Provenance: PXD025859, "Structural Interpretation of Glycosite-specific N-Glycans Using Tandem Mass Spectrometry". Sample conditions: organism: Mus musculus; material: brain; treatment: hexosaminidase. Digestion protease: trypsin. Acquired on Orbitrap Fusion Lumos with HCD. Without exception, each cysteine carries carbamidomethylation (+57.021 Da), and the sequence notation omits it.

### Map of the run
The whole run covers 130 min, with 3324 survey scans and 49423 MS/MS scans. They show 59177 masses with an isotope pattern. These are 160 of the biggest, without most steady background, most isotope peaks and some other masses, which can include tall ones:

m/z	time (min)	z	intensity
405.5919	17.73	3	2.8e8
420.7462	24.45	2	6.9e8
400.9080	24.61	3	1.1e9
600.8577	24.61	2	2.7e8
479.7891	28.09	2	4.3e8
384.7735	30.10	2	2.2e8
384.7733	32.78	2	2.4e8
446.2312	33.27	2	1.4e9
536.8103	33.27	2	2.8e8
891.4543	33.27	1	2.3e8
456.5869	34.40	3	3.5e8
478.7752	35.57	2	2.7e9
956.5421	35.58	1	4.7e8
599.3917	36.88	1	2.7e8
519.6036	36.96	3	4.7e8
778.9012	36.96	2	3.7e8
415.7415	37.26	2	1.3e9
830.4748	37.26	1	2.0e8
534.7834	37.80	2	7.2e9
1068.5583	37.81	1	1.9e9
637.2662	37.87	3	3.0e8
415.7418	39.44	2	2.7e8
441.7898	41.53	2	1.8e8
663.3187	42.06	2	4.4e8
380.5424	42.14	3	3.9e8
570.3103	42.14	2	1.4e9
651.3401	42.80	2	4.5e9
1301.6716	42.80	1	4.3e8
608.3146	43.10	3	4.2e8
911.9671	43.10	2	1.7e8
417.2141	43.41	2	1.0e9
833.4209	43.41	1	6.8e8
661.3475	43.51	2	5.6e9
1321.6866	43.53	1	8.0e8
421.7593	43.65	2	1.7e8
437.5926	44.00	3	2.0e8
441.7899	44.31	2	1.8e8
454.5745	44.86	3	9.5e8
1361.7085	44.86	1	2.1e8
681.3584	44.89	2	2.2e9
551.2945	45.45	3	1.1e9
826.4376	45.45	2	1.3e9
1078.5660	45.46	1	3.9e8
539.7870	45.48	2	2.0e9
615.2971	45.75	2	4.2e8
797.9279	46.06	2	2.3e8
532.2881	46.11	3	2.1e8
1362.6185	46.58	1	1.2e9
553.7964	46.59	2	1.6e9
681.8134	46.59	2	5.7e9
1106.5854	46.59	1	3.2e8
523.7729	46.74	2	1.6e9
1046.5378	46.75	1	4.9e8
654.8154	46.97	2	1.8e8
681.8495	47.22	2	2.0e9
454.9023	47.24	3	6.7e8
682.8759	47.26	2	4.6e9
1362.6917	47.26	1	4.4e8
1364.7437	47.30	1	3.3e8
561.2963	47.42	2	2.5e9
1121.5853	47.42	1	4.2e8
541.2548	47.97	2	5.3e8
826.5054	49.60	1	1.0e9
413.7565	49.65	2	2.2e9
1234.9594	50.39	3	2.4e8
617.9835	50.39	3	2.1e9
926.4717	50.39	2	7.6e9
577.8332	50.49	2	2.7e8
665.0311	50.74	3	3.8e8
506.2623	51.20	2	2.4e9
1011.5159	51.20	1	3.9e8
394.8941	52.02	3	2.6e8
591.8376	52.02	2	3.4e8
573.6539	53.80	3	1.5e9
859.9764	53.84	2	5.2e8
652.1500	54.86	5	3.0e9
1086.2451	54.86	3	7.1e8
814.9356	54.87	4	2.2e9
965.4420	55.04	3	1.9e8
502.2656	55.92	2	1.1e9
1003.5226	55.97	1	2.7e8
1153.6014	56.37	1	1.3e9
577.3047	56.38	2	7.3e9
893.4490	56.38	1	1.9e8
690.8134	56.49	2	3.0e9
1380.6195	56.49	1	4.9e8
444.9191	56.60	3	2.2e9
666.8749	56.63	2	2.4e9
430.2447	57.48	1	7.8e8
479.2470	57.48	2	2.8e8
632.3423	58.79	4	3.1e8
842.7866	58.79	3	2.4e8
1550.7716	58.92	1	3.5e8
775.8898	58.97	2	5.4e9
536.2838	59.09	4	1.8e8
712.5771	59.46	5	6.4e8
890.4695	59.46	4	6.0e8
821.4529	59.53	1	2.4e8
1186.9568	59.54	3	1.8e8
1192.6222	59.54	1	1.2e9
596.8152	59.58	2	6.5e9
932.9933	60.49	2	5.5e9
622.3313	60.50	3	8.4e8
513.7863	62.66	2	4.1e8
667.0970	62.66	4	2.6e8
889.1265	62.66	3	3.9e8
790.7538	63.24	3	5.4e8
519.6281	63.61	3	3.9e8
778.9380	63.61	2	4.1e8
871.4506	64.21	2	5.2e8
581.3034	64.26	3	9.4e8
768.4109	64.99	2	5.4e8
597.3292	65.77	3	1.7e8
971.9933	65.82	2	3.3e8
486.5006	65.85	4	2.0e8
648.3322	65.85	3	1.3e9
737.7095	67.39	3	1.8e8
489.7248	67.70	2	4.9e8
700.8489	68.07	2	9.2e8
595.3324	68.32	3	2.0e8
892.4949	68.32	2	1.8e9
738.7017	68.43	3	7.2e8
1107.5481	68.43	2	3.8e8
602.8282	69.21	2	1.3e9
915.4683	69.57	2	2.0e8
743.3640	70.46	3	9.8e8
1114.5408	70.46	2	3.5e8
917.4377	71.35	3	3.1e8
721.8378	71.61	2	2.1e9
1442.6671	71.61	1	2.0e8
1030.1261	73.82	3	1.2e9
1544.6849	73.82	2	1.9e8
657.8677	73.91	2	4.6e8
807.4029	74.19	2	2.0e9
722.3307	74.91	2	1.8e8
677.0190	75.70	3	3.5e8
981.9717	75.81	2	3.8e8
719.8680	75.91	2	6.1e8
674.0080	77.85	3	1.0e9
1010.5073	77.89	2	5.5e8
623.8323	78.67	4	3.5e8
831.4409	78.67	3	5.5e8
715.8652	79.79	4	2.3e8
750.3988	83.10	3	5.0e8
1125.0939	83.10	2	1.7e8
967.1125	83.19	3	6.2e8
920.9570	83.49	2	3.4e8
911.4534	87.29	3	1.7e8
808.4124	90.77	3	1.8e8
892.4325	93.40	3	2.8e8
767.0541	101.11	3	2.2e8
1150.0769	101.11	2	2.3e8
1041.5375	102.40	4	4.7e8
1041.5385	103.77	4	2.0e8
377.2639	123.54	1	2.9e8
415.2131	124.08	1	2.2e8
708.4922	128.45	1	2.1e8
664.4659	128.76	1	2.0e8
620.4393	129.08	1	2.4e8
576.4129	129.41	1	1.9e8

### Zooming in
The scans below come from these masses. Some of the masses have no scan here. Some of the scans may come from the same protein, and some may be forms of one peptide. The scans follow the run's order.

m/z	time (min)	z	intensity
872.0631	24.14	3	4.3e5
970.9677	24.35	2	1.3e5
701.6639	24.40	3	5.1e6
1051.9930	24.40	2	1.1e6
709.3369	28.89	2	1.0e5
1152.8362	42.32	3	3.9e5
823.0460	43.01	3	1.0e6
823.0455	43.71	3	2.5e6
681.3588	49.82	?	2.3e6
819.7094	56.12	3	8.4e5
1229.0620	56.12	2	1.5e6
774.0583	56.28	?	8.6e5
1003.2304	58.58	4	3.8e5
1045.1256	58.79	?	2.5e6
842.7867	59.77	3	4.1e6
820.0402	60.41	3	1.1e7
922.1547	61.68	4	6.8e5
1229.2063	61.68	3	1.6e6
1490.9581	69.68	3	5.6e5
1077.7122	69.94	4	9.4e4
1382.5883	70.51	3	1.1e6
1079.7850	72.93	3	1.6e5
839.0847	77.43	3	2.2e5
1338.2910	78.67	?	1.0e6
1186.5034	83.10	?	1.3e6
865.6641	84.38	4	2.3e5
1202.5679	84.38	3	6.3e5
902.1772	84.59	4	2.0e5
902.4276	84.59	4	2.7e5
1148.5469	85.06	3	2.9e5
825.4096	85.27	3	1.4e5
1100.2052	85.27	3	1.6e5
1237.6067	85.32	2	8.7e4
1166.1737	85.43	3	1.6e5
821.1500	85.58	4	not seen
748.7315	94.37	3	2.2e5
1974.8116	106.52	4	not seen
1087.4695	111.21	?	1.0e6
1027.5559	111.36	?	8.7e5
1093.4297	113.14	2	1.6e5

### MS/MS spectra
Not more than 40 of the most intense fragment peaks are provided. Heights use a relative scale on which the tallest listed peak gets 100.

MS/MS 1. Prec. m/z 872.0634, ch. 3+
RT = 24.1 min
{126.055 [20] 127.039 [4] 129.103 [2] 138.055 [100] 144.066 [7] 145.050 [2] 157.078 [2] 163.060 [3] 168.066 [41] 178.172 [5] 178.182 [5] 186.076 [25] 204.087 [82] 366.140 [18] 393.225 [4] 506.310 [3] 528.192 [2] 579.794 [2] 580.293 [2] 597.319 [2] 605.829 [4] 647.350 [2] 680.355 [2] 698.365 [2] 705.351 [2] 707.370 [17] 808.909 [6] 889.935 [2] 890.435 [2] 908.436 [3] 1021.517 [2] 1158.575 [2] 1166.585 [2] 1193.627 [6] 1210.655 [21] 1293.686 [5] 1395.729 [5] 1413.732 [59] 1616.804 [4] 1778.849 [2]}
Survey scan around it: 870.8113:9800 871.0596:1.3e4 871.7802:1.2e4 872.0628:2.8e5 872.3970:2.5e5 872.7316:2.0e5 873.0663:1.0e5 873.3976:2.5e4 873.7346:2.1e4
Match: VGVHINNTQTK with an N-glycan of about 1404 Da, composition not settled, 90%
Protein: Contactin-associated protein-like 2 (Cntnap2, Q9CPW0)
Explained peaks: 705.351 -> y6, 393.225 -> b4, 506.310 -> b5, 129.103 -> a2, 138.055 -> HexNAc fragment, 144.066 -> HexNAc fragment, 168.066 -> HexNAc-2H2O, 186.076 -> HexNAc-H2O, 204.087 -> HexNAc, 366.140 -> HexHexNAc, 528.192 -> Hex2HexNAc, 605.829 -> Y0²⁺, 707.370 -> Y1²⁺, 808.909 -> Y2²⁺, 889.935 -> Y3²⁺, 1210.655 -> Y0, 1413.732 -> Y1, 1616.804 -> Y2, 1778.849 -> Y3, 890.435 -> Y3²⁺ isotope

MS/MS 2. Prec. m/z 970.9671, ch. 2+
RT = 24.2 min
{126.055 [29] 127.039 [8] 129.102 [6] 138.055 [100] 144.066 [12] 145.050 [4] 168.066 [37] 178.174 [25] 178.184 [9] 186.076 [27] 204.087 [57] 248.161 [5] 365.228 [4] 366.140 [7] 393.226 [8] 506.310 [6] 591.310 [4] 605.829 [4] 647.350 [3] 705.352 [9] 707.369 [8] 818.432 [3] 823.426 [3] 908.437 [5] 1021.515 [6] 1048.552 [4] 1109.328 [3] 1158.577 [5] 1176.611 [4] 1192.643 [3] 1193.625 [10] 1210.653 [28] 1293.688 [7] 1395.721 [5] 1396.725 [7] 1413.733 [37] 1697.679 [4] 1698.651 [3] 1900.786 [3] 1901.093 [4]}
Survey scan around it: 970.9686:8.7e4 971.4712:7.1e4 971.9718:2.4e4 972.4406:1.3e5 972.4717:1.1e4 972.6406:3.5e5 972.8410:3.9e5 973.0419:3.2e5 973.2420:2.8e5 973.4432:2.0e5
Match: VGVHIN(HexNAc2Hex2)NTQTK, 90%
Protein: Contactin-associated protein-like 2 (Cntnap2, Q9CPW0)
Explained peaks: 248.161 -> y2, 591.310 -> y5, 705.352 -> y6, 818.432 -> y7, 393.226 -> b4, 506.310 -> b5, 129.102 -> a2, 365.228 -> a4, 138.055 -> HexNAc fragment, 144.066 -> HexNAc fragment, 168.066 -> HexNAc-2H2O, 186.076 -> HexNAc-H2O, 204.087 -> HexNAc, 366.140 -> HexHexNAc, 605.829 -> Y0²⁺, 707.369 -> Y1²⁺, 1210.653 -> Y0, 1413.733 -> Y1

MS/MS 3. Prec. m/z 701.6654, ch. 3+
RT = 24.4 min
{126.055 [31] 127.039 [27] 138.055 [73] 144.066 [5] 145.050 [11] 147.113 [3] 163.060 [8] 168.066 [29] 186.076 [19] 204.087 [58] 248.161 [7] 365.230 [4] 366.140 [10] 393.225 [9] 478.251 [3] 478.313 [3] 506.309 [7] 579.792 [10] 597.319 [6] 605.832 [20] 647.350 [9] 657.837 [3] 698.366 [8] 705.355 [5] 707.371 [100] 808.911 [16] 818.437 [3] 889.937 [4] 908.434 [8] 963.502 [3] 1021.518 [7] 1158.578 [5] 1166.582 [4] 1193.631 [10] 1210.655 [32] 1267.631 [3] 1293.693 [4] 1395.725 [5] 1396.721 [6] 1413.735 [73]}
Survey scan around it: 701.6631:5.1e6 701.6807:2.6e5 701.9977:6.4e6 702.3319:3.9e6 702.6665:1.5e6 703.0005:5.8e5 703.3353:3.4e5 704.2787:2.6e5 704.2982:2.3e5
Match: VGVHIN(HexNAc2Hex3)NTQTK, 90%
Protein: Contactin-associated protein-like 2 (Cntnap2, Q9CPW0)
Explained peaks: 147.113 -> y1, 248.161 -> y2, 705.355 -> y6, 818.437 -> y7, 478.251 -> y8²⁺, 393.225 -> b4, 506.309 -> b5, 963.502 -> b9, 365.230 -> a4, 478.313 -> a5, 138.055 -> HexNAc fragment, 144.066 -> HexNAc fragment, 168.066 -> HexNAc-2H2O, 186.076 -> HexNAc-H2O, 204.087 -> HexNAc, 366.140 -> HexHexNAc, 605.832 -> Y0²⁺, 707.371 -> Y1²⁺, 808.911 -> Y2²⁺, 889.937 -> Y3²⁺, 1210.655 -> Y0, 1413.735 -> Y1

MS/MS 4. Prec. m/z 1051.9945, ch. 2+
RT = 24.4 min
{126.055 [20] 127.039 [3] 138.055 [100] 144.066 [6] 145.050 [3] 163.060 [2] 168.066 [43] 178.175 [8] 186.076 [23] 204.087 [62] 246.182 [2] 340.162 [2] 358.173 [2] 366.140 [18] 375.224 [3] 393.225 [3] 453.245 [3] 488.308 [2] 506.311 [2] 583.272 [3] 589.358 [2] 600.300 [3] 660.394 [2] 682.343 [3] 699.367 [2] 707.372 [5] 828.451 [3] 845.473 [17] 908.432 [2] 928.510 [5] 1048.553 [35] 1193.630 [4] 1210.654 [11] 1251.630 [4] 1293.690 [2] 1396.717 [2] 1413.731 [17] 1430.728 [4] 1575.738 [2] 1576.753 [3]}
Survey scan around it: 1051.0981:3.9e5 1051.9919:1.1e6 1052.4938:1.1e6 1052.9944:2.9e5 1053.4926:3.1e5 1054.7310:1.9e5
Match: VGVHIN(HexNAc2Hex3)NTQTK, 90%
Protein: Contactin-associated protein-like 2 (Cntnap2, Q9CPW0)
Explained peaks: 393.225 -> b4, 506.311 -> b5, 138.055 -> HexNAc fragment, 144.066 -> HexNAc fragment, 168.066 -> HexNAc-2H2O, 186.076 -> HexNAc-H2O, 204.087 -> HexNAc, 366.140 -> HexHexNAc, 707.372 -> Y1²⁺, 1210.654 -> Y0, 1413.731 -> Y1

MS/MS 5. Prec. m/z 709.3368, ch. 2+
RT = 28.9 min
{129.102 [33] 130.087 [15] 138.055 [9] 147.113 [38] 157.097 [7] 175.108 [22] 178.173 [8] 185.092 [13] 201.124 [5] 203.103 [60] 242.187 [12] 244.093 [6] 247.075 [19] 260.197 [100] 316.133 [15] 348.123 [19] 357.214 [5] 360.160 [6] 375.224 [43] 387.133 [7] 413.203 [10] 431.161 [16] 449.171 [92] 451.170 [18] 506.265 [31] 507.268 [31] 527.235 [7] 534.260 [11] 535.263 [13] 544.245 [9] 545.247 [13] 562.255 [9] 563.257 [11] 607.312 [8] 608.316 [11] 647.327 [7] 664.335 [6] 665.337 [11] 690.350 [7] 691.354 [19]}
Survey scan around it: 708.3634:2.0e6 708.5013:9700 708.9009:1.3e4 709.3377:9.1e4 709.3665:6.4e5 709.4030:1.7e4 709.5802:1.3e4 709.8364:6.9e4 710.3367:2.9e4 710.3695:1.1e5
Match: LGSASSSHTSIQEN, 60% or EIYTMDSTTDIK via the M+1 peak, 5%
Protein: Calcium/calmodulin-dependent protein kinase type IV (Camk4, P08414), if the peptide is right
Explained peaks (top candidate): 545.247 -> y10²⁺, 244.093 -> y2-H2O

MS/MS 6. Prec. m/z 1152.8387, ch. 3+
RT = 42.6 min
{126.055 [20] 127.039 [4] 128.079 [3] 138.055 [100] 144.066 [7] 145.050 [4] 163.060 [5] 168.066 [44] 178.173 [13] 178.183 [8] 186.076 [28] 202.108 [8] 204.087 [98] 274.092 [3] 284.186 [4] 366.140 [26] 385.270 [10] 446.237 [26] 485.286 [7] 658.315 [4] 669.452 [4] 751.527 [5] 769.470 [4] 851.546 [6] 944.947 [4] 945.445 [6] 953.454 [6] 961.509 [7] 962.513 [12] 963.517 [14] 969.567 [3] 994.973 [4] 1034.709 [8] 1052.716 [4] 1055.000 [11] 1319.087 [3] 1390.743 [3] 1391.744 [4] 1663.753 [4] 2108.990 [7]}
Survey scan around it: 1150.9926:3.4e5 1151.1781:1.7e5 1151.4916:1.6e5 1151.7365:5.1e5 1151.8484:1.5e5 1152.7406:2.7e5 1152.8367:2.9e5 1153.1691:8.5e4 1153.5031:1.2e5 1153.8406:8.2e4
Match: none found

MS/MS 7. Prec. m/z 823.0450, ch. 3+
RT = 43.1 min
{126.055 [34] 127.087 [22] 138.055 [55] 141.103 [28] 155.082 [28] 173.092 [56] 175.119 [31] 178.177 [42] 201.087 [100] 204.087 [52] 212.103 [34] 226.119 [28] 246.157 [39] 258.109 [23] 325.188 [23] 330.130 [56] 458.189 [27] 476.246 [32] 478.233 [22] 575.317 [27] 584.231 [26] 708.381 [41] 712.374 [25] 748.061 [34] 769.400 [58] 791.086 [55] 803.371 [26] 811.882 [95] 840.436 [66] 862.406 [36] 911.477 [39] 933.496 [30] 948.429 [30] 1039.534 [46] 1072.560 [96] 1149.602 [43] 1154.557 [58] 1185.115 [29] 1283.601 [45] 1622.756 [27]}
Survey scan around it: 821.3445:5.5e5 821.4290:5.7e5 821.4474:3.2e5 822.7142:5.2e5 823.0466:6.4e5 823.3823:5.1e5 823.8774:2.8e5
Match: AEEAGIGDTPNQEDQAAGHVTQ(deam)AR via the M+1 peak, 90%
Protein: Isoform Tau-A of Microtubule-associated protein tau (Mapt, P10637-2) (or a close relative)
Explained peaks: 175.119 -> y1, 246.157 -> y2, 476.246 -> y4, 575.317 -> y5, 712.374 -> y6, 769.400 -> y7, 840.436 -> y8, 911.477 -> y9, 1039.534 -> y10, 1154.557 -> y11, 1283.601 -> y12, 1622.756 -> y15, 811.882 -> y15²⁺, 862.406 -> y16²⁺, 948.429 -> y18²⁺, 201.087 -> b2, 330.130 -> b3, 458.189 -> b5, 803.371 -> y15-NH3²⁺, 173.092 -> a2, 212.103 -> internal-PN, 258.109 -> internal-QE, 584.231 -> internal-PNQED

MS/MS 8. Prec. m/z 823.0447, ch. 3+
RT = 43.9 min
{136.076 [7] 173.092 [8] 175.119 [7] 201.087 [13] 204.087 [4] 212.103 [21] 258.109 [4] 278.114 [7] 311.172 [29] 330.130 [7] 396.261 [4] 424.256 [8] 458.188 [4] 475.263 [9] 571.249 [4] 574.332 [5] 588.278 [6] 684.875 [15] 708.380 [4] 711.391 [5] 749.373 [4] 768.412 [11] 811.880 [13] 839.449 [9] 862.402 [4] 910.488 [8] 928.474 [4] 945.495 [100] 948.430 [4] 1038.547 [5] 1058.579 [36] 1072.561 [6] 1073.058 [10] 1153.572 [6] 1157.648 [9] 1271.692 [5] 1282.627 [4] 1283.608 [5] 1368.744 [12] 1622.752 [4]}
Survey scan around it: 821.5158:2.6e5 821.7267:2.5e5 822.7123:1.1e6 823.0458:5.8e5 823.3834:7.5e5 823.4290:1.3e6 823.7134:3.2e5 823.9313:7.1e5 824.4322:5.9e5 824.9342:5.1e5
Match: AEEAGIGDTPN(deam)QEDQAAGHVTQAR via the M+1 peak, 70% or AEEAGIGDTPNQ(deam)EDQAAGHVTQAR via the M+1 peak, 20%
Protein: Isoform Tau-A of Microtubule-associated protein tau (Mapt, P10637-2) (or a close relative)
Explained peaks (top candidate): 175.119 -> y1, 475.263 -> y4, 574.332 -> y5, 711.391 -> y6, 768.412 -> y7, 839.449 -> y8, 910.488 -> y9, 1038.547 -> y10, 1153.572 -> y11, 1282.627 -> y12, 1622.752 -> y15, 811.880 -> y15²⁺, 862.402 -> y16²⁺, 948.430 -> y18²⁺, 201.087 -> b2, 330.130 -> b3, 458.188 -> b5, 173.092 -> a2, 258.109 -> internal-EAG

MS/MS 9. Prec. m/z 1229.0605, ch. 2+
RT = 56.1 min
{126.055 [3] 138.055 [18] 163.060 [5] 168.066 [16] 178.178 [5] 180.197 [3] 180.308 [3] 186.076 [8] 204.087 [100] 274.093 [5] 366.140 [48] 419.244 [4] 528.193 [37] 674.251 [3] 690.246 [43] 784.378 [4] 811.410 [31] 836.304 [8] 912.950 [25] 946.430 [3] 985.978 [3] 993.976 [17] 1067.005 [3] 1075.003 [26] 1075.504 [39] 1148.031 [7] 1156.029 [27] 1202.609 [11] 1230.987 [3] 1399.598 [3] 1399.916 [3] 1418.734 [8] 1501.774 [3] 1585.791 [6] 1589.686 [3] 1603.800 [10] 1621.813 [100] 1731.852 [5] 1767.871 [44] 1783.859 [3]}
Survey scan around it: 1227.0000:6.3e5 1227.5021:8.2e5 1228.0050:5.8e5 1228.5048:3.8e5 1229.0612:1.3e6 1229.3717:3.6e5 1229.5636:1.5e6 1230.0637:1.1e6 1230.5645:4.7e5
Match: no reliable match

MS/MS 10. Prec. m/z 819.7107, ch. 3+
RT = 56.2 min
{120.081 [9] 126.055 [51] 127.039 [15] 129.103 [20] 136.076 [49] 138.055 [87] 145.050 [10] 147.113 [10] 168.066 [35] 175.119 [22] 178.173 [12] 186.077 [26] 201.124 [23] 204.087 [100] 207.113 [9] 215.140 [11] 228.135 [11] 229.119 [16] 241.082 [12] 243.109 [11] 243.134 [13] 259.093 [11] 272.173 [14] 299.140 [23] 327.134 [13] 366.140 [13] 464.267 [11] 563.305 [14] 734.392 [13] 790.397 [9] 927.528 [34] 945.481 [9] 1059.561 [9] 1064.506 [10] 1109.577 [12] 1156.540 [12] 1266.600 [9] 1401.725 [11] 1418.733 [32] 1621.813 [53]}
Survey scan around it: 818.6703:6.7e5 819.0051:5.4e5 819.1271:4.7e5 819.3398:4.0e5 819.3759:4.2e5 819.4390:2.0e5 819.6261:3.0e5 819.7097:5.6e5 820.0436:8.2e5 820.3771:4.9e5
Match: ELLSN(HexNAc2Hex3Fuc1)QSEVMLR, 90%
Protein: BTB/POZ domain-containing protein 17 (Btbd17, Q9DB72)
Explained peaks: 175.119 -> y1, 734.392 -> y6, 243.134 -> b2, 215.140 -> a2, 138.055 -> HexNAc fragment, 168.066 -> HexNAc-2H2O, 186.077 -> HexNAc-H2O, 204.087 -> HexNAc, 366.140 -> HexHexNAc, 1418.733 -> Y0, 1621.813 -> Y1, 201.124 -> internal-LS, 229.119 -> internal-EV, 243.109 -> internal-NQ

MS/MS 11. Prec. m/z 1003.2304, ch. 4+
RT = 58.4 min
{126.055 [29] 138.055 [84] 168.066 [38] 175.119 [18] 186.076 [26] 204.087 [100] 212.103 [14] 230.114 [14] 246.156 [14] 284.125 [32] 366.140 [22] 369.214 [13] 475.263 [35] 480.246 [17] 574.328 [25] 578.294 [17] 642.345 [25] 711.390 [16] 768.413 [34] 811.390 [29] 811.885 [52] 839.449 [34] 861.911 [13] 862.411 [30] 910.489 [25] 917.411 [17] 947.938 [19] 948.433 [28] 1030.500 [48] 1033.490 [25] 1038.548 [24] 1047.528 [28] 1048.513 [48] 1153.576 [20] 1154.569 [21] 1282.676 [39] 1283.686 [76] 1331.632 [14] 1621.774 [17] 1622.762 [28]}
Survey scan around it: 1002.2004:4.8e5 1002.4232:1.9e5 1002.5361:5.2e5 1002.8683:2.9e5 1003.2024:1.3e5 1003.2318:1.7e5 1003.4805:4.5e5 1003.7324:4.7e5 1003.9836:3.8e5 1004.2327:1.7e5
Match: Q(deam)AAAQPHTEIPEGITAEEAGIGDTPNQEDQAAGHVTQAR, 30% or QAAAQPHTEIPEGITAEEAGIGDTPN(deam)QEDQAAGHVTQAR, 25% or QAAAQ(deam)PHTEIPEGITAEEAGIGDTPNQEDQAAGHVTQAR, 10% or QAAAQPHTEIPEGITAEEAGIGDTPNQ(deam)EDQAAGHVTQAR, 10%
Protein: Isoform Tau-A of Microtubule-associated protein tau (Mapt, P10637-2), if the peptide is right
Explained peaks (top candidate): 175.119 -> y1, 246.156 -> y2, 475.263 -> y4, 574.328 -> y5, 711.390 -> y6, 768.413 -> y7, 839.449 -> y8, 910.489 -> y9, 1038.548 -> y10, 1153.576 -> y11, 1621.774 -> y15, 811.390 -> y15²⁺, 861.911 -> y16²⁺, 947.938 -> y18²⁺, 1048.513 -> b10, 1331.632 -> b13, 917.411 -> b9-H2O, 1030.500 -> b10-H2O, 284.125 -> internal-PEG, 578.294 -> internal-PHTEI, 811.885 -> y15²⁺ isotope, 948.433 -> y18²⁺ isotope, 1154.569 -> y11 isotope

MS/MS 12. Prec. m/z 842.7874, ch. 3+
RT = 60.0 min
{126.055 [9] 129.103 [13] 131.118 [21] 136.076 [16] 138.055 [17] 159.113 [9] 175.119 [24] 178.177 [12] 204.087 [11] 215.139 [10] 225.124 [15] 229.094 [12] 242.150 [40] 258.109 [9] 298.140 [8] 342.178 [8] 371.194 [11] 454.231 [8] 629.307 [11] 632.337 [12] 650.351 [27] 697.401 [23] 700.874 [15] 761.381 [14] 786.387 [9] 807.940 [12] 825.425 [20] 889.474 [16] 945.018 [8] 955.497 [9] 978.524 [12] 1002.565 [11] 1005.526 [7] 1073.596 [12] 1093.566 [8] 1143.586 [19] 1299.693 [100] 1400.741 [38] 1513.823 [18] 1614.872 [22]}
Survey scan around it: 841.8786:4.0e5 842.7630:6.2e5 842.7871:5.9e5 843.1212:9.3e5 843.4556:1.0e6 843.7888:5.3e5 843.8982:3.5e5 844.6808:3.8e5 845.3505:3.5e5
Match: LDQASLSAQVITELRTLEAENPK, 50% or LQDASLSAQVITELRTLEAENPK, 10%
Protein: NLR family, pyrin domain containing 1B, CAST/EiJ specific, allele 3 (OTTMUSCASG00059402, A0A1G5SJ67), if the peptide is right
Explained peaks (top candidate): 1299.693 -> y11, 650.351 -> y11²⁺, 1400.741 -> y12, 700.874 -> y12²⁺, 1513.823 -> y13, 129.103 -> y1-H2O

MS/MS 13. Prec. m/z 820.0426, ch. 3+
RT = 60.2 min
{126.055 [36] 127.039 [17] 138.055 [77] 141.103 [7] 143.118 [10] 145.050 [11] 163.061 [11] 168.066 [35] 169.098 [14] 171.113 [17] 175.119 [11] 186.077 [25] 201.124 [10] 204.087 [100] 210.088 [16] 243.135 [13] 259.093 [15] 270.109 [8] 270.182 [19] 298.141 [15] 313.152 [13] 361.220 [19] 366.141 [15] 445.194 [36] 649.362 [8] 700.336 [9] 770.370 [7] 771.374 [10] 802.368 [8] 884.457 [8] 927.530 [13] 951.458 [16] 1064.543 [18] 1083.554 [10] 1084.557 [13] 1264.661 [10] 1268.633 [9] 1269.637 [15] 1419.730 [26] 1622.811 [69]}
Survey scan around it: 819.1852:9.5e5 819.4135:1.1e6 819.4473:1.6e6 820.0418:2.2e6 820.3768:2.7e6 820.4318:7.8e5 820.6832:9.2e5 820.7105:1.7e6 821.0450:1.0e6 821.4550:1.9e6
Match: unidentified

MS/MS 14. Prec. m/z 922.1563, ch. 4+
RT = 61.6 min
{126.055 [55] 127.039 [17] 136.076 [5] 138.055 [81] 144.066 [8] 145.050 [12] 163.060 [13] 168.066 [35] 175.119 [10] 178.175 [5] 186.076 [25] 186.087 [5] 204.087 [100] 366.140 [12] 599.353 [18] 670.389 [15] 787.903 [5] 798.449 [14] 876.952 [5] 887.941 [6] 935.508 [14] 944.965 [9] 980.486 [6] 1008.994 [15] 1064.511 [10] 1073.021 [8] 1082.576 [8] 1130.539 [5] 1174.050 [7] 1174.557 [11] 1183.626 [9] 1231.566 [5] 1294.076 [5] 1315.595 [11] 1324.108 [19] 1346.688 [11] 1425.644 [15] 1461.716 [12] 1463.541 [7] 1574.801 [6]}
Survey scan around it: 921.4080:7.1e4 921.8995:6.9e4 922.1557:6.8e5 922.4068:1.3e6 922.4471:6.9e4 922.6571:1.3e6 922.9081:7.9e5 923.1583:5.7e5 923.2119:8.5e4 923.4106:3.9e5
Match: ANDSDQGANAEIDYTFHQAPEVVR, glycosylated (about 1038 Da of glycan, composition uncertain), 90%
Protein: Protocadherin 1 (Pcdh1, F7BJK1)
Explained peaks: 175.119 -> y1, 599.353 -> y5, 670.389 -> y6, 798.449 -> y7, 935.508 -> y8, 1082.576 -> y9, 1183.626 -> y10, 1346.688 -> y11, 1461.716 -> y12, 1574.801 -> y13, 787.903 -> y13²⁺, 887.941 -> y15²⁺, 944.965 -> y16²⁺, 980.486 -> y17²⁺, 1008.994 -> y18²⁺, 1073.021 -> y19²⁺, 1130.539 -> y20²⁺, 1174.050 -> y21²⁺, 1231.566 -> y22²⁺, 186.087 -> b2, 1064.511 -> y19-NH3²⁺, 138.055 -> HexNAc fragment, 144.066 -> HexNAc fragment, 168.066 -> HexNAc-2H2O, 186.076 -> HexNAc-H2O, 204.087 -> HexNAc, 366.140 -> HexHexNAc, 1324.108 -> Y0²⁺, 1425.644 -> Y1²⁺, 136.076 -> imm Y, 1174.557 -> y21²⁺ isotope

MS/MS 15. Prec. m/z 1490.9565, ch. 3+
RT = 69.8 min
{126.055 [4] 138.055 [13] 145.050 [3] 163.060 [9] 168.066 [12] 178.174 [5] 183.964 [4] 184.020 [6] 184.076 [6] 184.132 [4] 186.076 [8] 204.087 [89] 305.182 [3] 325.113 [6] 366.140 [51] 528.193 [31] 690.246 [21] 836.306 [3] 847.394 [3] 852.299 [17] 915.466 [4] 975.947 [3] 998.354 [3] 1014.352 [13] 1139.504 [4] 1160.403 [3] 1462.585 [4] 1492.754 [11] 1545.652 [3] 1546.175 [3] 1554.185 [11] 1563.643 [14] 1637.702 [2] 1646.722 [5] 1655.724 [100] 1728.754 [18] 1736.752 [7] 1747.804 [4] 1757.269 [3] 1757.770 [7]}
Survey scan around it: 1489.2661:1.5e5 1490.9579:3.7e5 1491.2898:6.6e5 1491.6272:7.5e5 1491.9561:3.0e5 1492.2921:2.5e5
Match: LQAQDSGFYECYTPSTDTQYLGN(HexNAc2Hex5Fuc1)YSAK via the M+1 peak, 90%
Protein: Immunoglobulin superfamily member 8 (Igsf8, Q8R366)
Explained peaks: 305.182 -> y3, 915.466 -> y8, 847.394 -> b8, 1139.504 -> b10, 1462.585 -> b12, 1563.643 -> b13, 1545.652 -> b13-H2O, 138.055 -> HexNAc fragment, 168.066 -> HexNAc-2H2O, 186.076 -> HexNAc-H2O, 204.087 -> HexNAc, 366.140 -> HexHexNAc, 528.193 -> Hex2HexNAc, 1554.185 -> Y0²⁺, 1655.724 -> Y1²⁺, 1728.754 -> Y1+Fuc²⁺, 1757.269 -> Y2²⁺, 1757.770 -> Y2²⁺ isotope

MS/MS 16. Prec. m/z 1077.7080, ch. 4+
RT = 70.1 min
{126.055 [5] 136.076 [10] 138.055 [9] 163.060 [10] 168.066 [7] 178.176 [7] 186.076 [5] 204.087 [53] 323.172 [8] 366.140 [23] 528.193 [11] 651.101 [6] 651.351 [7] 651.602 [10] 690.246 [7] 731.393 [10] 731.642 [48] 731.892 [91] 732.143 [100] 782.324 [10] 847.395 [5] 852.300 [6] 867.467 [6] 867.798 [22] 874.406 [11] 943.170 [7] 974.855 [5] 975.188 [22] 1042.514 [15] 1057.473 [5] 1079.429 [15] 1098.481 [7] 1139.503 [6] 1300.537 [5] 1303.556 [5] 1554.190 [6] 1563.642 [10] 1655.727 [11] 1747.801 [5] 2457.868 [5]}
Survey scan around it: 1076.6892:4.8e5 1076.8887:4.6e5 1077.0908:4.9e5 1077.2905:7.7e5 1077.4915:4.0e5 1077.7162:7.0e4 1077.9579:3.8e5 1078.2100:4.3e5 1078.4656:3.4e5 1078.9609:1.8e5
Match: unidentified

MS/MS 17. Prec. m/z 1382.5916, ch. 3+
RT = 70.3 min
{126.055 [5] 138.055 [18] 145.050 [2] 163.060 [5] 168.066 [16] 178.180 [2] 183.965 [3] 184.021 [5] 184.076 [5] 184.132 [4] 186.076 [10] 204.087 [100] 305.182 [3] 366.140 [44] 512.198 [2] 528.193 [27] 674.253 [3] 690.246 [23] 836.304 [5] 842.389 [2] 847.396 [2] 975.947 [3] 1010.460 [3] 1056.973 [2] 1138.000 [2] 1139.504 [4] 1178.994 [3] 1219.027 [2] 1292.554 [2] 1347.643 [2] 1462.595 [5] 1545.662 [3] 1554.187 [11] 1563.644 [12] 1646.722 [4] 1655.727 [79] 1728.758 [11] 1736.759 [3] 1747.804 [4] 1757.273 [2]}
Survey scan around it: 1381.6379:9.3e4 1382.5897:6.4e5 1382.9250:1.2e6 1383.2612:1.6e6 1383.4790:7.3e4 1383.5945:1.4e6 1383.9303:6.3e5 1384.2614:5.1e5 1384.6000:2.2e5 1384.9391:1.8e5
Match: LQAQDSGFYECYTPSTDTQYLGN(HexNAc2Hex3Fuc1)YSAK, 90%
Protein: Immunoglobulin superfamily member 8 (Igsf8, Q8R366)
Explained peaks: 305.182 -> y3, 847.396 -> b8, 1010.460 -> b9, 1139.504 -> b10, 1462.595 -> b12, 1563.644 -> b13, 138.055 -> HexNAc fragment, 168.066 -> HexNAc-2H2O, 186.076 -> HexNAc-H2O, 204.087 -> HexNAc, 366.140 -> HexHexNAc, 512.198 -> HexHexNAcFuc, 528.193 -> Hex2HexNAc, 1554.187 -> Y0²⁺, 1655.727 -> Y1²⁺, 1728.758 -> Y1+Fuc²⁺, 1757.273 -> Y2²⁺

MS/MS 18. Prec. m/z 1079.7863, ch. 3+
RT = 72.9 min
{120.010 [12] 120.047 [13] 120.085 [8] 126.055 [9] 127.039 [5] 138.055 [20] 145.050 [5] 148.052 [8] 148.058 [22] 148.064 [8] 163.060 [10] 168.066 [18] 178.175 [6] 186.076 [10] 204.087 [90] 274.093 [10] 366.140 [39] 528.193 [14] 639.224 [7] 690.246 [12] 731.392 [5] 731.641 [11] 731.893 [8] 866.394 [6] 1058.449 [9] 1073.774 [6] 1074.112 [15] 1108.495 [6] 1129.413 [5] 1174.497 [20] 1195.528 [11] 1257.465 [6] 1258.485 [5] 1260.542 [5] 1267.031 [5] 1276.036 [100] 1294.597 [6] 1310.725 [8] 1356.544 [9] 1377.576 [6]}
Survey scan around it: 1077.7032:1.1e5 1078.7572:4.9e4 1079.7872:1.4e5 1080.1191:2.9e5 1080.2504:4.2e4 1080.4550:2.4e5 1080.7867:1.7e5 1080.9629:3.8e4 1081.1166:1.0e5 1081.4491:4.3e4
Match: (pyro)-QEFDTMEDHAGDYTLLQDQEGDM(ox)DHGLK, 30% or (pyro)-QEFDTM(ox)EDHAGDYTLLQDQEGDMDHGLK, 30%
Protein: Isoform Tau-A of Microtubule-associated protein tau (Mapt, P10637-2) (or a close relative), if the peptide is right
Explained peaks (top candidate): 1058.449 -> prec-CH4SO³⁺, 1073.774 -> prec-H2O³⁺, 1074.112 -> prec-NH3³⁺

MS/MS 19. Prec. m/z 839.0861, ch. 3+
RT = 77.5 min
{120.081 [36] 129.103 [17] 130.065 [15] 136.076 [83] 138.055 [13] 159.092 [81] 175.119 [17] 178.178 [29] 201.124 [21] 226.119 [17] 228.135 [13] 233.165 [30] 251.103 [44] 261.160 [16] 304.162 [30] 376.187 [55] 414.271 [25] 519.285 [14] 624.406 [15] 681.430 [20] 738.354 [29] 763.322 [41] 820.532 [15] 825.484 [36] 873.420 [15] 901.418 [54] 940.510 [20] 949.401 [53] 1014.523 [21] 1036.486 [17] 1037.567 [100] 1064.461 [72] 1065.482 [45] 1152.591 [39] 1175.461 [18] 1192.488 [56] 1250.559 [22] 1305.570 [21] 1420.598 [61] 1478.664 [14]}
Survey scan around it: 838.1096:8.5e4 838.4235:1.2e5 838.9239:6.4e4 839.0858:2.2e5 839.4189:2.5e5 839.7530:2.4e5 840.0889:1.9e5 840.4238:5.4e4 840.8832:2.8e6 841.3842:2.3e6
Match: HLGQTSNYYWIDPDGSGPLGPLK, 99%
Protein: Contactin-associated protein-like 2 (Cntnap2, Q9CPW0)
Explained peaks: 414.271 -> y4, 624.406 -> y6, 681.430 -> y7, 825.484 -> y9, 940.510 -> y10, 1037.567 -> y11, 519.285 -> y11²⁺, 1152.591 -> y12, 738.354 -> b7, 901.418 -> b8, 1250.559 -> b10, 1478.664 -> b12, 129.103 -> y1-H2O, 873.420 -> a8, 136.076 -> imm Y, 159.092 -> imm W

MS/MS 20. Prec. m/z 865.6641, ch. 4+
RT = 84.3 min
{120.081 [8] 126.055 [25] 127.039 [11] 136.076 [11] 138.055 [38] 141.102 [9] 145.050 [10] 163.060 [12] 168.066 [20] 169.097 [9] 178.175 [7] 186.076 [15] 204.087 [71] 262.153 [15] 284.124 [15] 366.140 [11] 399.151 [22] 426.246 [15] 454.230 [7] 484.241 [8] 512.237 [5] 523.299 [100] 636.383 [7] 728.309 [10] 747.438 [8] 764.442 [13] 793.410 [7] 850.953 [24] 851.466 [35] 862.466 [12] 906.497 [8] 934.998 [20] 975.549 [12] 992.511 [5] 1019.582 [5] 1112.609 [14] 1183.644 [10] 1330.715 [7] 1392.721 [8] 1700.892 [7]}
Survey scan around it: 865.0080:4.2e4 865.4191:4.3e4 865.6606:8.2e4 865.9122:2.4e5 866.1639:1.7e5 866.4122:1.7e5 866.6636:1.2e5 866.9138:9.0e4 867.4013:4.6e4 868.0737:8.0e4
Match: unknown

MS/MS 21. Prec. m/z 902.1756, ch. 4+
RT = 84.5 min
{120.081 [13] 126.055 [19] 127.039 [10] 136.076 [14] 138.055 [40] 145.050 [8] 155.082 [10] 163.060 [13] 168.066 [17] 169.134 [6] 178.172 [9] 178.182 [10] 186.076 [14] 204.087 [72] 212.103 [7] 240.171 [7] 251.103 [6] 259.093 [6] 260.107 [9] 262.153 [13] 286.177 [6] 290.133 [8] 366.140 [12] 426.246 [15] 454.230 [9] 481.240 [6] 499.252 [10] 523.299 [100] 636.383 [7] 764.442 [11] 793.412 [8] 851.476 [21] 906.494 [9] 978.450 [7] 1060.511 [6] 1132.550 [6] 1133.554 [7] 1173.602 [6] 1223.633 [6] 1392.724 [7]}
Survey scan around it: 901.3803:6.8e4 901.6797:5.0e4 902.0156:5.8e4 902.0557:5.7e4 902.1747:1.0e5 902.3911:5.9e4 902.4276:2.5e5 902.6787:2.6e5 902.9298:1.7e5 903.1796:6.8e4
Match: no peptide assigned

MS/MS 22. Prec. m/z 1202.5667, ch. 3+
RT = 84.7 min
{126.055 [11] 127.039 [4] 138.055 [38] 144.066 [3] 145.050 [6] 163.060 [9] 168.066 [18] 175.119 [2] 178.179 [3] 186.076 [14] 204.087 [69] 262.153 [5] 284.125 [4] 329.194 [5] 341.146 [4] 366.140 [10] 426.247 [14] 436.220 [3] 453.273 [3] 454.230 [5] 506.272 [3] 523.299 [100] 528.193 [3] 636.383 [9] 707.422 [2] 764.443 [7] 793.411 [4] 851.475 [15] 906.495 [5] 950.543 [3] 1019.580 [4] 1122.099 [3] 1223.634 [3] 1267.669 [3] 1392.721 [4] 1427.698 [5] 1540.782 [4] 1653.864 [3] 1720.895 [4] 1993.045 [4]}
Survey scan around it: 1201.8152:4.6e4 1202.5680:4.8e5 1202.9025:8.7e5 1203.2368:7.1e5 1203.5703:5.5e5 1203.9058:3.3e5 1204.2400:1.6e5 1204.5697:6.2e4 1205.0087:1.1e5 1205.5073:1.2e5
Match: IGPGEPLELLCNVSGALPPPGR carrying about 1363 Da of N-glycan of unsettled composition, 90%
Protein: Immunoglobulin superfamily member 8 (Igsf8, Q8R366)
Explained peaks: 175.119 -> y1, 329.194 -> y3, 426.247 -> y4, 523.299 -> y5, 262.153 -> y5²⁺, 636.383 -> y6, 707.422 -> y7, 764.443 -> y8, 851.475 -> y9, 950.543 -> y10, 454.230 -> b5, 793.411 -> b8, 906.495 -> b9, 1019.580 -> b10, 1392.721 -> b13, 1720.895 -> b17, 506.272 -> y5-NH3, 436.220 -> b5-H2O, 138.055 -> HexNAc fragment, 144.066 -> HexNAc fragment, 168.066 -> HexNAc-2H2O, 186.076 -> HexNAc-H2O, 204.087 -> HexNAc, 366.140 -> HexHexNAc, 528.193 -> Hex2HexNAc, 1122.099 -> Y0²⁺, 1223.634 -> Y1²⁺, 284.125 -> internal-PGE, 341.146 -> internal-GPGE, 453.273 -> internal-PLEL

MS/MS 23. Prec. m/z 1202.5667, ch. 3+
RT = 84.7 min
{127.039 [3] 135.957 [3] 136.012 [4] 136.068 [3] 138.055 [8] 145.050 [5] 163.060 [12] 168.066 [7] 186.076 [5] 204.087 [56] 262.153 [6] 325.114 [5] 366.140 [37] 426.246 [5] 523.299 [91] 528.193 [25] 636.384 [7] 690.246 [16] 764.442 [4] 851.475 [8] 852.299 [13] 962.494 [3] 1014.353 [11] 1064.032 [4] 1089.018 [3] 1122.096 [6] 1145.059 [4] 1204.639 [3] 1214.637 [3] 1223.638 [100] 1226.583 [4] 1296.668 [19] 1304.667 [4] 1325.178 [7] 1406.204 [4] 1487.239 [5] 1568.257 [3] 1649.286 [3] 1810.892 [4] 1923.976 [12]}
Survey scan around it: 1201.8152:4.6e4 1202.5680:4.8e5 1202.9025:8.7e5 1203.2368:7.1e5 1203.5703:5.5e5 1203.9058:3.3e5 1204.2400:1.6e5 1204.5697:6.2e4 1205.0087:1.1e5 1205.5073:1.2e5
Match: IGPGEPLELLCN(HexNAc2Hex5Fuc1)VSGALPPPGR, 90%
Protein: Immunoglobulin superfamily member 8 (Igsf8, Q8R366)
Explained peaks: 426.246 -> y4, 523.299 -> y5, 262.153 -> y5²⁺, 636.384 -> y6, 764.442 -> y8, 851.475 -> y9, 138.055 -> HexNAc fragment, 168.066 -> HexNAc-2H2O, 186.076 -> HexNAc-H2O, 204.087 -> HexNAc, 366.140 -> HexHexNAc, 528.193 -> Hex2HexNAc, 1122.096 -> Y0²⁺, 1223.638 -> Y1²⁺, 1296.668 -> Y1+Fuc²⁺, 1325.178 -> Y2²⁺, 1406.204 -> Y3²⁺, 1487.239 -> Y4²⁺, 1568.257 -> Y5²⁺

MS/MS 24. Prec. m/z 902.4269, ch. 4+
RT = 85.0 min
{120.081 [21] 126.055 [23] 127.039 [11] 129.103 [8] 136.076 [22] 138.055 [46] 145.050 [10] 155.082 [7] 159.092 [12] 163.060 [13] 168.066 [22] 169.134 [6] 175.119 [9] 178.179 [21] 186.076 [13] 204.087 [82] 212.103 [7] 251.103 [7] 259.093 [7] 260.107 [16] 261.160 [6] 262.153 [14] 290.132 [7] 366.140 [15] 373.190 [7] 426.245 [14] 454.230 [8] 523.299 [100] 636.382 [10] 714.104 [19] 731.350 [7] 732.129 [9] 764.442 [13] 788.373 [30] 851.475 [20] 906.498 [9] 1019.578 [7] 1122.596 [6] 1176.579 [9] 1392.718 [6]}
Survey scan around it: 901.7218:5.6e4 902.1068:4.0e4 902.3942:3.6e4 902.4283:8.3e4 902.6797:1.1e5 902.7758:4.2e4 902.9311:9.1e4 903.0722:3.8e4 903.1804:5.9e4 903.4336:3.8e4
Match: not identified

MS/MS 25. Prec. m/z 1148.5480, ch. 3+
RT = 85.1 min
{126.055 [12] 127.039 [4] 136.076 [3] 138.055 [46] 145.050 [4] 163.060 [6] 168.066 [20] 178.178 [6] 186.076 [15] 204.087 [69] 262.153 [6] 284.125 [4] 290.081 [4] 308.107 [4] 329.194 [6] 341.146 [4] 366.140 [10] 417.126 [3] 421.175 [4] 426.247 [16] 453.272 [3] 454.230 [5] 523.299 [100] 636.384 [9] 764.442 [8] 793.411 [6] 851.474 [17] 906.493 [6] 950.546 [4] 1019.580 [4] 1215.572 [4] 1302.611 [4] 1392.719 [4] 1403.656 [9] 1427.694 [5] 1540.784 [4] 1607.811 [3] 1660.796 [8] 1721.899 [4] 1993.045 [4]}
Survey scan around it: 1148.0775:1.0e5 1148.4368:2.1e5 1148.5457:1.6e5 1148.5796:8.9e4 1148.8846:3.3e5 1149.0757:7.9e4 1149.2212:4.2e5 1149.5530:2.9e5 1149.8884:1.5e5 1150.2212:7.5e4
Match: no confident match

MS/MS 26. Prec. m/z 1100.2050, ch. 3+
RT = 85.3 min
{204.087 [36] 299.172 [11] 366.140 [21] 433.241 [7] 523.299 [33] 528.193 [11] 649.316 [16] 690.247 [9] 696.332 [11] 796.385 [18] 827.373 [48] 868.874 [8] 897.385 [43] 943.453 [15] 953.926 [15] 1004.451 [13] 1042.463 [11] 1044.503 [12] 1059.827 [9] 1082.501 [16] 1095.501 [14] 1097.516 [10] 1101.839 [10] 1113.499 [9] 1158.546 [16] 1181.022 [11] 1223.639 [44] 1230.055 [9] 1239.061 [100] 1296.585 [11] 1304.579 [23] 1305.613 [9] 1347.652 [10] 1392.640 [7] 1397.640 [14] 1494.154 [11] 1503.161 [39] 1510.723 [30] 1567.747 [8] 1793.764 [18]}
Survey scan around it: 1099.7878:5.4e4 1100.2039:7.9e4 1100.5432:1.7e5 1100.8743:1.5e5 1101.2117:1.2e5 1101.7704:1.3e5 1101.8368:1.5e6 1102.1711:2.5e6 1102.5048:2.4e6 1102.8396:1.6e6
Match: no peptide assigned

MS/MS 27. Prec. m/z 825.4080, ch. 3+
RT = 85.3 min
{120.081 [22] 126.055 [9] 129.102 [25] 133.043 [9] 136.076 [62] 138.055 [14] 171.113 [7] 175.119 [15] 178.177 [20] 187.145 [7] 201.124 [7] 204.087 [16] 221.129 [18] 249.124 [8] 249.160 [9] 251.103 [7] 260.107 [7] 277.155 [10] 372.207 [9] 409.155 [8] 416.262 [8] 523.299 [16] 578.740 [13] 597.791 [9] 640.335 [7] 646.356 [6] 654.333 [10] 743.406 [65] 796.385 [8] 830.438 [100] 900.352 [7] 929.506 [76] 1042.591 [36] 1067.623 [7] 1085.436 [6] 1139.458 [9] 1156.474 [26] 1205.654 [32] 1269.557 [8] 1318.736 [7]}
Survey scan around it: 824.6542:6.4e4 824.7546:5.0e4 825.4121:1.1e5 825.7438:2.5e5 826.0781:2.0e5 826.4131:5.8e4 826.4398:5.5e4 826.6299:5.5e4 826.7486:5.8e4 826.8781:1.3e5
Match: TFCFTNEGQALYLVSPTEIQR, 99%
Protein: Syntaxin-binding protein 5-like (Stxbp5l, Q5DQR4)
Explained peaks: 175.119 -> y1, 416.262 -> y3, 646.356 -> y5, 743.406 -> y6, 372.207 -> y6²⁺, 830.438 -> y7, 929.506 -> y8, 1042.591 -> y9, 1205.654 -> y10, 1318.736 -> y11, 249.124 -> b2, 409.155 -> b3, 900.352 -> b7, 1085.436 -> b9, 1156.474 -> b10, 1269.557 -> b11, 1139.458 -> b10-NH3, 221.129 -> a2, 249.160 -> internal-LY-CO, 277.155 -> internal-LY, 120.081 -> imm F, 133.043 -> imm C(cam), 136.076 -> imm Y

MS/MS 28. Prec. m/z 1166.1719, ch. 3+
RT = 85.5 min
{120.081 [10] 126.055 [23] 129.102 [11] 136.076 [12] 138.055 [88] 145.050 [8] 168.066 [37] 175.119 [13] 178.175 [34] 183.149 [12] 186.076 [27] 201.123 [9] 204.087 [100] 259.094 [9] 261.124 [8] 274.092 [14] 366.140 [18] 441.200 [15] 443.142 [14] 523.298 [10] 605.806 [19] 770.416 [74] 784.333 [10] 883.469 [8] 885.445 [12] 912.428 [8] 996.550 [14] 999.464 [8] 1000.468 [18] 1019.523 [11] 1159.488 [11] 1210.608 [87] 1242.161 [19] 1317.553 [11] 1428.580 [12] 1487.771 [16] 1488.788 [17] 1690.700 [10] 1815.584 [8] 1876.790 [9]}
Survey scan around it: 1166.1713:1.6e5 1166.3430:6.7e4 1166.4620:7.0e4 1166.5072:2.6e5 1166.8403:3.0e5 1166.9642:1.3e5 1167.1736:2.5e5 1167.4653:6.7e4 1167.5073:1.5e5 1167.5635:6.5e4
Match: not identified

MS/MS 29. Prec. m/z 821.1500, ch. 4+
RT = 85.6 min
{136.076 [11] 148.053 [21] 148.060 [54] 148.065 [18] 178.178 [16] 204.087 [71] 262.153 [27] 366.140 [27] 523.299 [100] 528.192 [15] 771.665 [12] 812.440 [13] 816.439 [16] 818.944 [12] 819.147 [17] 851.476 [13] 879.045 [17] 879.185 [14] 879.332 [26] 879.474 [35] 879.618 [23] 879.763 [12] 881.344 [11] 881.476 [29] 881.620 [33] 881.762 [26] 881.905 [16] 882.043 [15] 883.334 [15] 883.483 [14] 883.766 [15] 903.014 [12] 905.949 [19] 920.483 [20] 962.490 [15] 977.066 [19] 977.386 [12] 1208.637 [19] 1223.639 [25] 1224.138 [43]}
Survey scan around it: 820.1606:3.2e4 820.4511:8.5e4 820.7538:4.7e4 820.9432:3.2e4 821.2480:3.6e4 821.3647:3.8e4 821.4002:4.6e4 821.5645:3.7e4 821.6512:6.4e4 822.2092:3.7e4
Match: no peptide assigned

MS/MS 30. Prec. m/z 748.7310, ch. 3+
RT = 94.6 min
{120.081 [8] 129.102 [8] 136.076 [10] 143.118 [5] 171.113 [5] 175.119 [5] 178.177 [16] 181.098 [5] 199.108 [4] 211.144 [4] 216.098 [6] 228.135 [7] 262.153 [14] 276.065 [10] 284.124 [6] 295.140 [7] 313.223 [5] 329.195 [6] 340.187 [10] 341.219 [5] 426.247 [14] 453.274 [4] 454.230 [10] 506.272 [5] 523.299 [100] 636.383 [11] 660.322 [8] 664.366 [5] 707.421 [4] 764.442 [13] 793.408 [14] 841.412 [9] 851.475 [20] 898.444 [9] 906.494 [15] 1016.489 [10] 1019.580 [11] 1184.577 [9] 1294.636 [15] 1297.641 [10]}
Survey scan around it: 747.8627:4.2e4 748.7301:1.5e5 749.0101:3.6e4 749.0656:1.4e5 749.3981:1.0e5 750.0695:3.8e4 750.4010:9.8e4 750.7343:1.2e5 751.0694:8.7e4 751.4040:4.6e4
Match: IGPGEPLELLCN(deam)VSGALPPPGR, 95%
Protein: Immunoglobulin superfamily member 8 (Igsf8, Q8R366)
Explained peaks: 175.119 -> y1, 329.195 -> y3, 426.247 -> y4, 523.299 -> y5, 262.153 -> y5²⁺, 636.383 -> y6, 707.421 -> y7, 764.442 -> y8, 851.475 -> y9, 171.113 -> b2, 454.230 -> b5, 664.366 -> b7, 793.408 -> b8, 906.494 -> b9, 1019.580 -> b10, 1294.636 -> b12, 506.272 -> y5-NH3, 143.118 -> a2, 211.144 -> internal-PL, 216.098 -> internal-SGA, 276.065 -> internal-CN(deam), 284.124 -> internal-PGE, 340.187 -> internal-EPL, 453.274 -> internal-PLEL

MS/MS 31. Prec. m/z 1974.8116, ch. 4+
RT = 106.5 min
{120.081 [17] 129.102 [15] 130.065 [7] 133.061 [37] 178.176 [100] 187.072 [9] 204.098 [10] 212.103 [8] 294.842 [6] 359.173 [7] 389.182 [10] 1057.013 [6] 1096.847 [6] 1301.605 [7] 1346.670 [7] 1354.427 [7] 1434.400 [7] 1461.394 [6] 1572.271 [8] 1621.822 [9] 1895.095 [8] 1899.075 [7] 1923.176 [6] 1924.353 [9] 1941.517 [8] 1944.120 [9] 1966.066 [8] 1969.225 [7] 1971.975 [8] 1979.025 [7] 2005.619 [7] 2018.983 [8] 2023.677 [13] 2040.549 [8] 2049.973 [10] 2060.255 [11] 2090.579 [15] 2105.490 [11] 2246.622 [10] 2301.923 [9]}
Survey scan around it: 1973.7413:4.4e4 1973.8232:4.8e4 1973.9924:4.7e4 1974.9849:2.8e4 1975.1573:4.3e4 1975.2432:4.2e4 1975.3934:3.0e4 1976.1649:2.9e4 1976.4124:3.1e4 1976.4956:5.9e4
Match: unidentified

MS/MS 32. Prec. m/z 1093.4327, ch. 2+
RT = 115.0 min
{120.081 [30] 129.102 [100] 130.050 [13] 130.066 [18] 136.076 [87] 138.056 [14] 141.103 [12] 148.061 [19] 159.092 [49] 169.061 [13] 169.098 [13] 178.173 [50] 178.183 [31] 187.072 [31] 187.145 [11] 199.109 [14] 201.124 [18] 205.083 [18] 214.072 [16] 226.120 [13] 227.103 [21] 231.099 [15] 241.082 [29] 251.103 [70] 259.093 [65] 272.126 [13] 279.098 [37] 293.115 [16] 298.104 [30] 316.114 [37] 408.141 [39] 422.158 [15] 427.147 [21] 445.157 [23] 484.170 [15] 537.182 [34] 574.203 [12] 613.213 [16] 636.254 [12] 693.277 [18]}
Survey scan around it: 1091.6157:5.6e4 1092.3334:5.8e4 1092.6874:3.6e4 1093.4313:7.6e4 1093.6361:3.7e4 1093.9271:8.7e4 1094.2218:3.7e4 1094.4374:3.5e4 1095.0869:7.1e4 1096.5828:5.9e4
Match: no confident match

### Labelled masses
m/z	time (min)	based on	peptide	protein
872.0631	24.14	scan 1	VGVHINNTQTK plus an N-glycan near 1404 Da; its composition is open	Cntnap2
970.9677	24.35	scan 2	VGVHIN(HexNAc2Hex2)NTQTK	Cntnap2
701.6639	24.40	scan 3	VGVHIN(HexNAc2Hex3)NTQTK	Cntnap2
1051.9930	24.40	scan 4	VGVHIN(HexNAc2Hex3)NTQTK	Cntnap2
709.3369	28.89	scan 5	LGSASSSHTSIQEN (uncertain)	Camk4, if the peptide is right
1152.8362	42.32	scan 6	no label	-
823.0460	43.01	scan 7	AEEAGIGDTPNQEDQAAGHVTQ(deam)AR via the M+1 peak	Mapt (or a close relative)
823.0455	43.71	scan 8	AEEAGIGDTPN(deam)QEDQAAGHVTQAR via the M+1 peak (uncertain)	Mapt (or a close relative)
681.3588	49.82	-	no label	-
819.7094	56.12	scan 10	ELLSN(HexNAc2Hex3Fuc1)QSEVMLR	Btbd17
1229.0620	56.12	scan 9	no label	-
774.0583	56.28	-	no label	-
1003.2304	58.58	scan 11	Q(deam)AAAQPHTEIPEGITAEEAGIGDTPNQEDQAAGHVTQAR (only a guess)	Mapt, if the peptide is right
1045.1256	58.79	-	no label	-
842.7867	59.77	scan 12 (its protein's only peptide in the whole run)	LDQASLSAQVITELRTLEAENPK (uncertain)	NLR family, pyrin domain containing 1B, CAST/EiJ specific, allele 3 (A0A1G5SJ67), if the peptide is right (rests on one peptide)
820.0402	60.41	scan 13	no label	-
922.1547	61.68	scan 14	ANDSDQGANAEIDYTFHQAPEVVR with an N-glycan of about 1038 Da, composition not settled	Pcdh1
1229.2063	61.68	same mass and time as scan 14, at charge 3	ANDSDQGANAEIDYTFHQAPEVVR with an N-glycan of about 1038 Da, composition not settled	Pcdh1
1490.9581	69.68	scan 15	LQAQDSGFYECYTPSTDTQYLGN(HexNAc2Hex5Fuc1)YSAK via the M+1 peak	Igsf8
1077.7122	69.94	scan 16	no label	-
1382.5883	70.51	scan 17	LQAQDSGFYECYTPSTDTQYLGN(HexNAc2Hex3Fuc1)YSAK	Igsf8
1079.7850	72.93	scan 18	(pyro)-QEFDTMEDHAGDYTLLQDQEGDM(ox)DHGLK (only a guess)	Mapt (or a close relative), if the peptide is right
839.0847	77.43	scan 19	HLGQTSNYYWIDPDGSGPLGPLK	Cntnap2
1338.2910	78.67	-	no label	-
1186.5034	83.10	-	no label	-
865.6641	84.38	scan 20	no label	-
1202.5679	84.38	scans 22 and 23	IGPGEPLELLCNVSGALPPPGR carrying about 1363 Da of N-glycan of unsettled composition	Igsf8
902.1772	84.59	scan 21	no label	-
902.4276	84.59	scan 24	no label	-
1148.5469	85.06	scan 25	no label	-
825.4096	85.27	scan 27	TFCFTNEGQALYLVSPTEIQR	Stxbp5l
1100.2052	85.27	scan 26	no label	-
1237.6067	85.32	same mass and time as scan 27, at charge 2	TFCFTNEGQALYLVSPTEIQR	Stxbp5l
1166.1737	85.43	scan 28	no label	-
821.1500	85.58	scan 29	no label	-
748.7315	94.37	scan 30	IGPGEPLELLCN(deam)VSGALPPPGR	Igsf8
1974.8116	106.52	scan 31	no label	-
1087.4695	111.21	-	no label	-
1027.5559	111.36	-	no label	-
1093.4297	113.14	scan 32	no label	-

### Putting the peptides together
- Scans 1, 2, 3, 4 and 19: 2 peptides of Contactin-associated protein-like 2 (Cntnap2, Q9CPW0). These scans cover residues 431-441 and 604-626 of its 1332 residues.
- Scans 15, 17, 22, 23 and 30: 2 peptides of Immunoglobulin superfamily member 8 (Igsf8, Q8R366). These scans cover residues 115-141 and 314-335 of its 611 residues.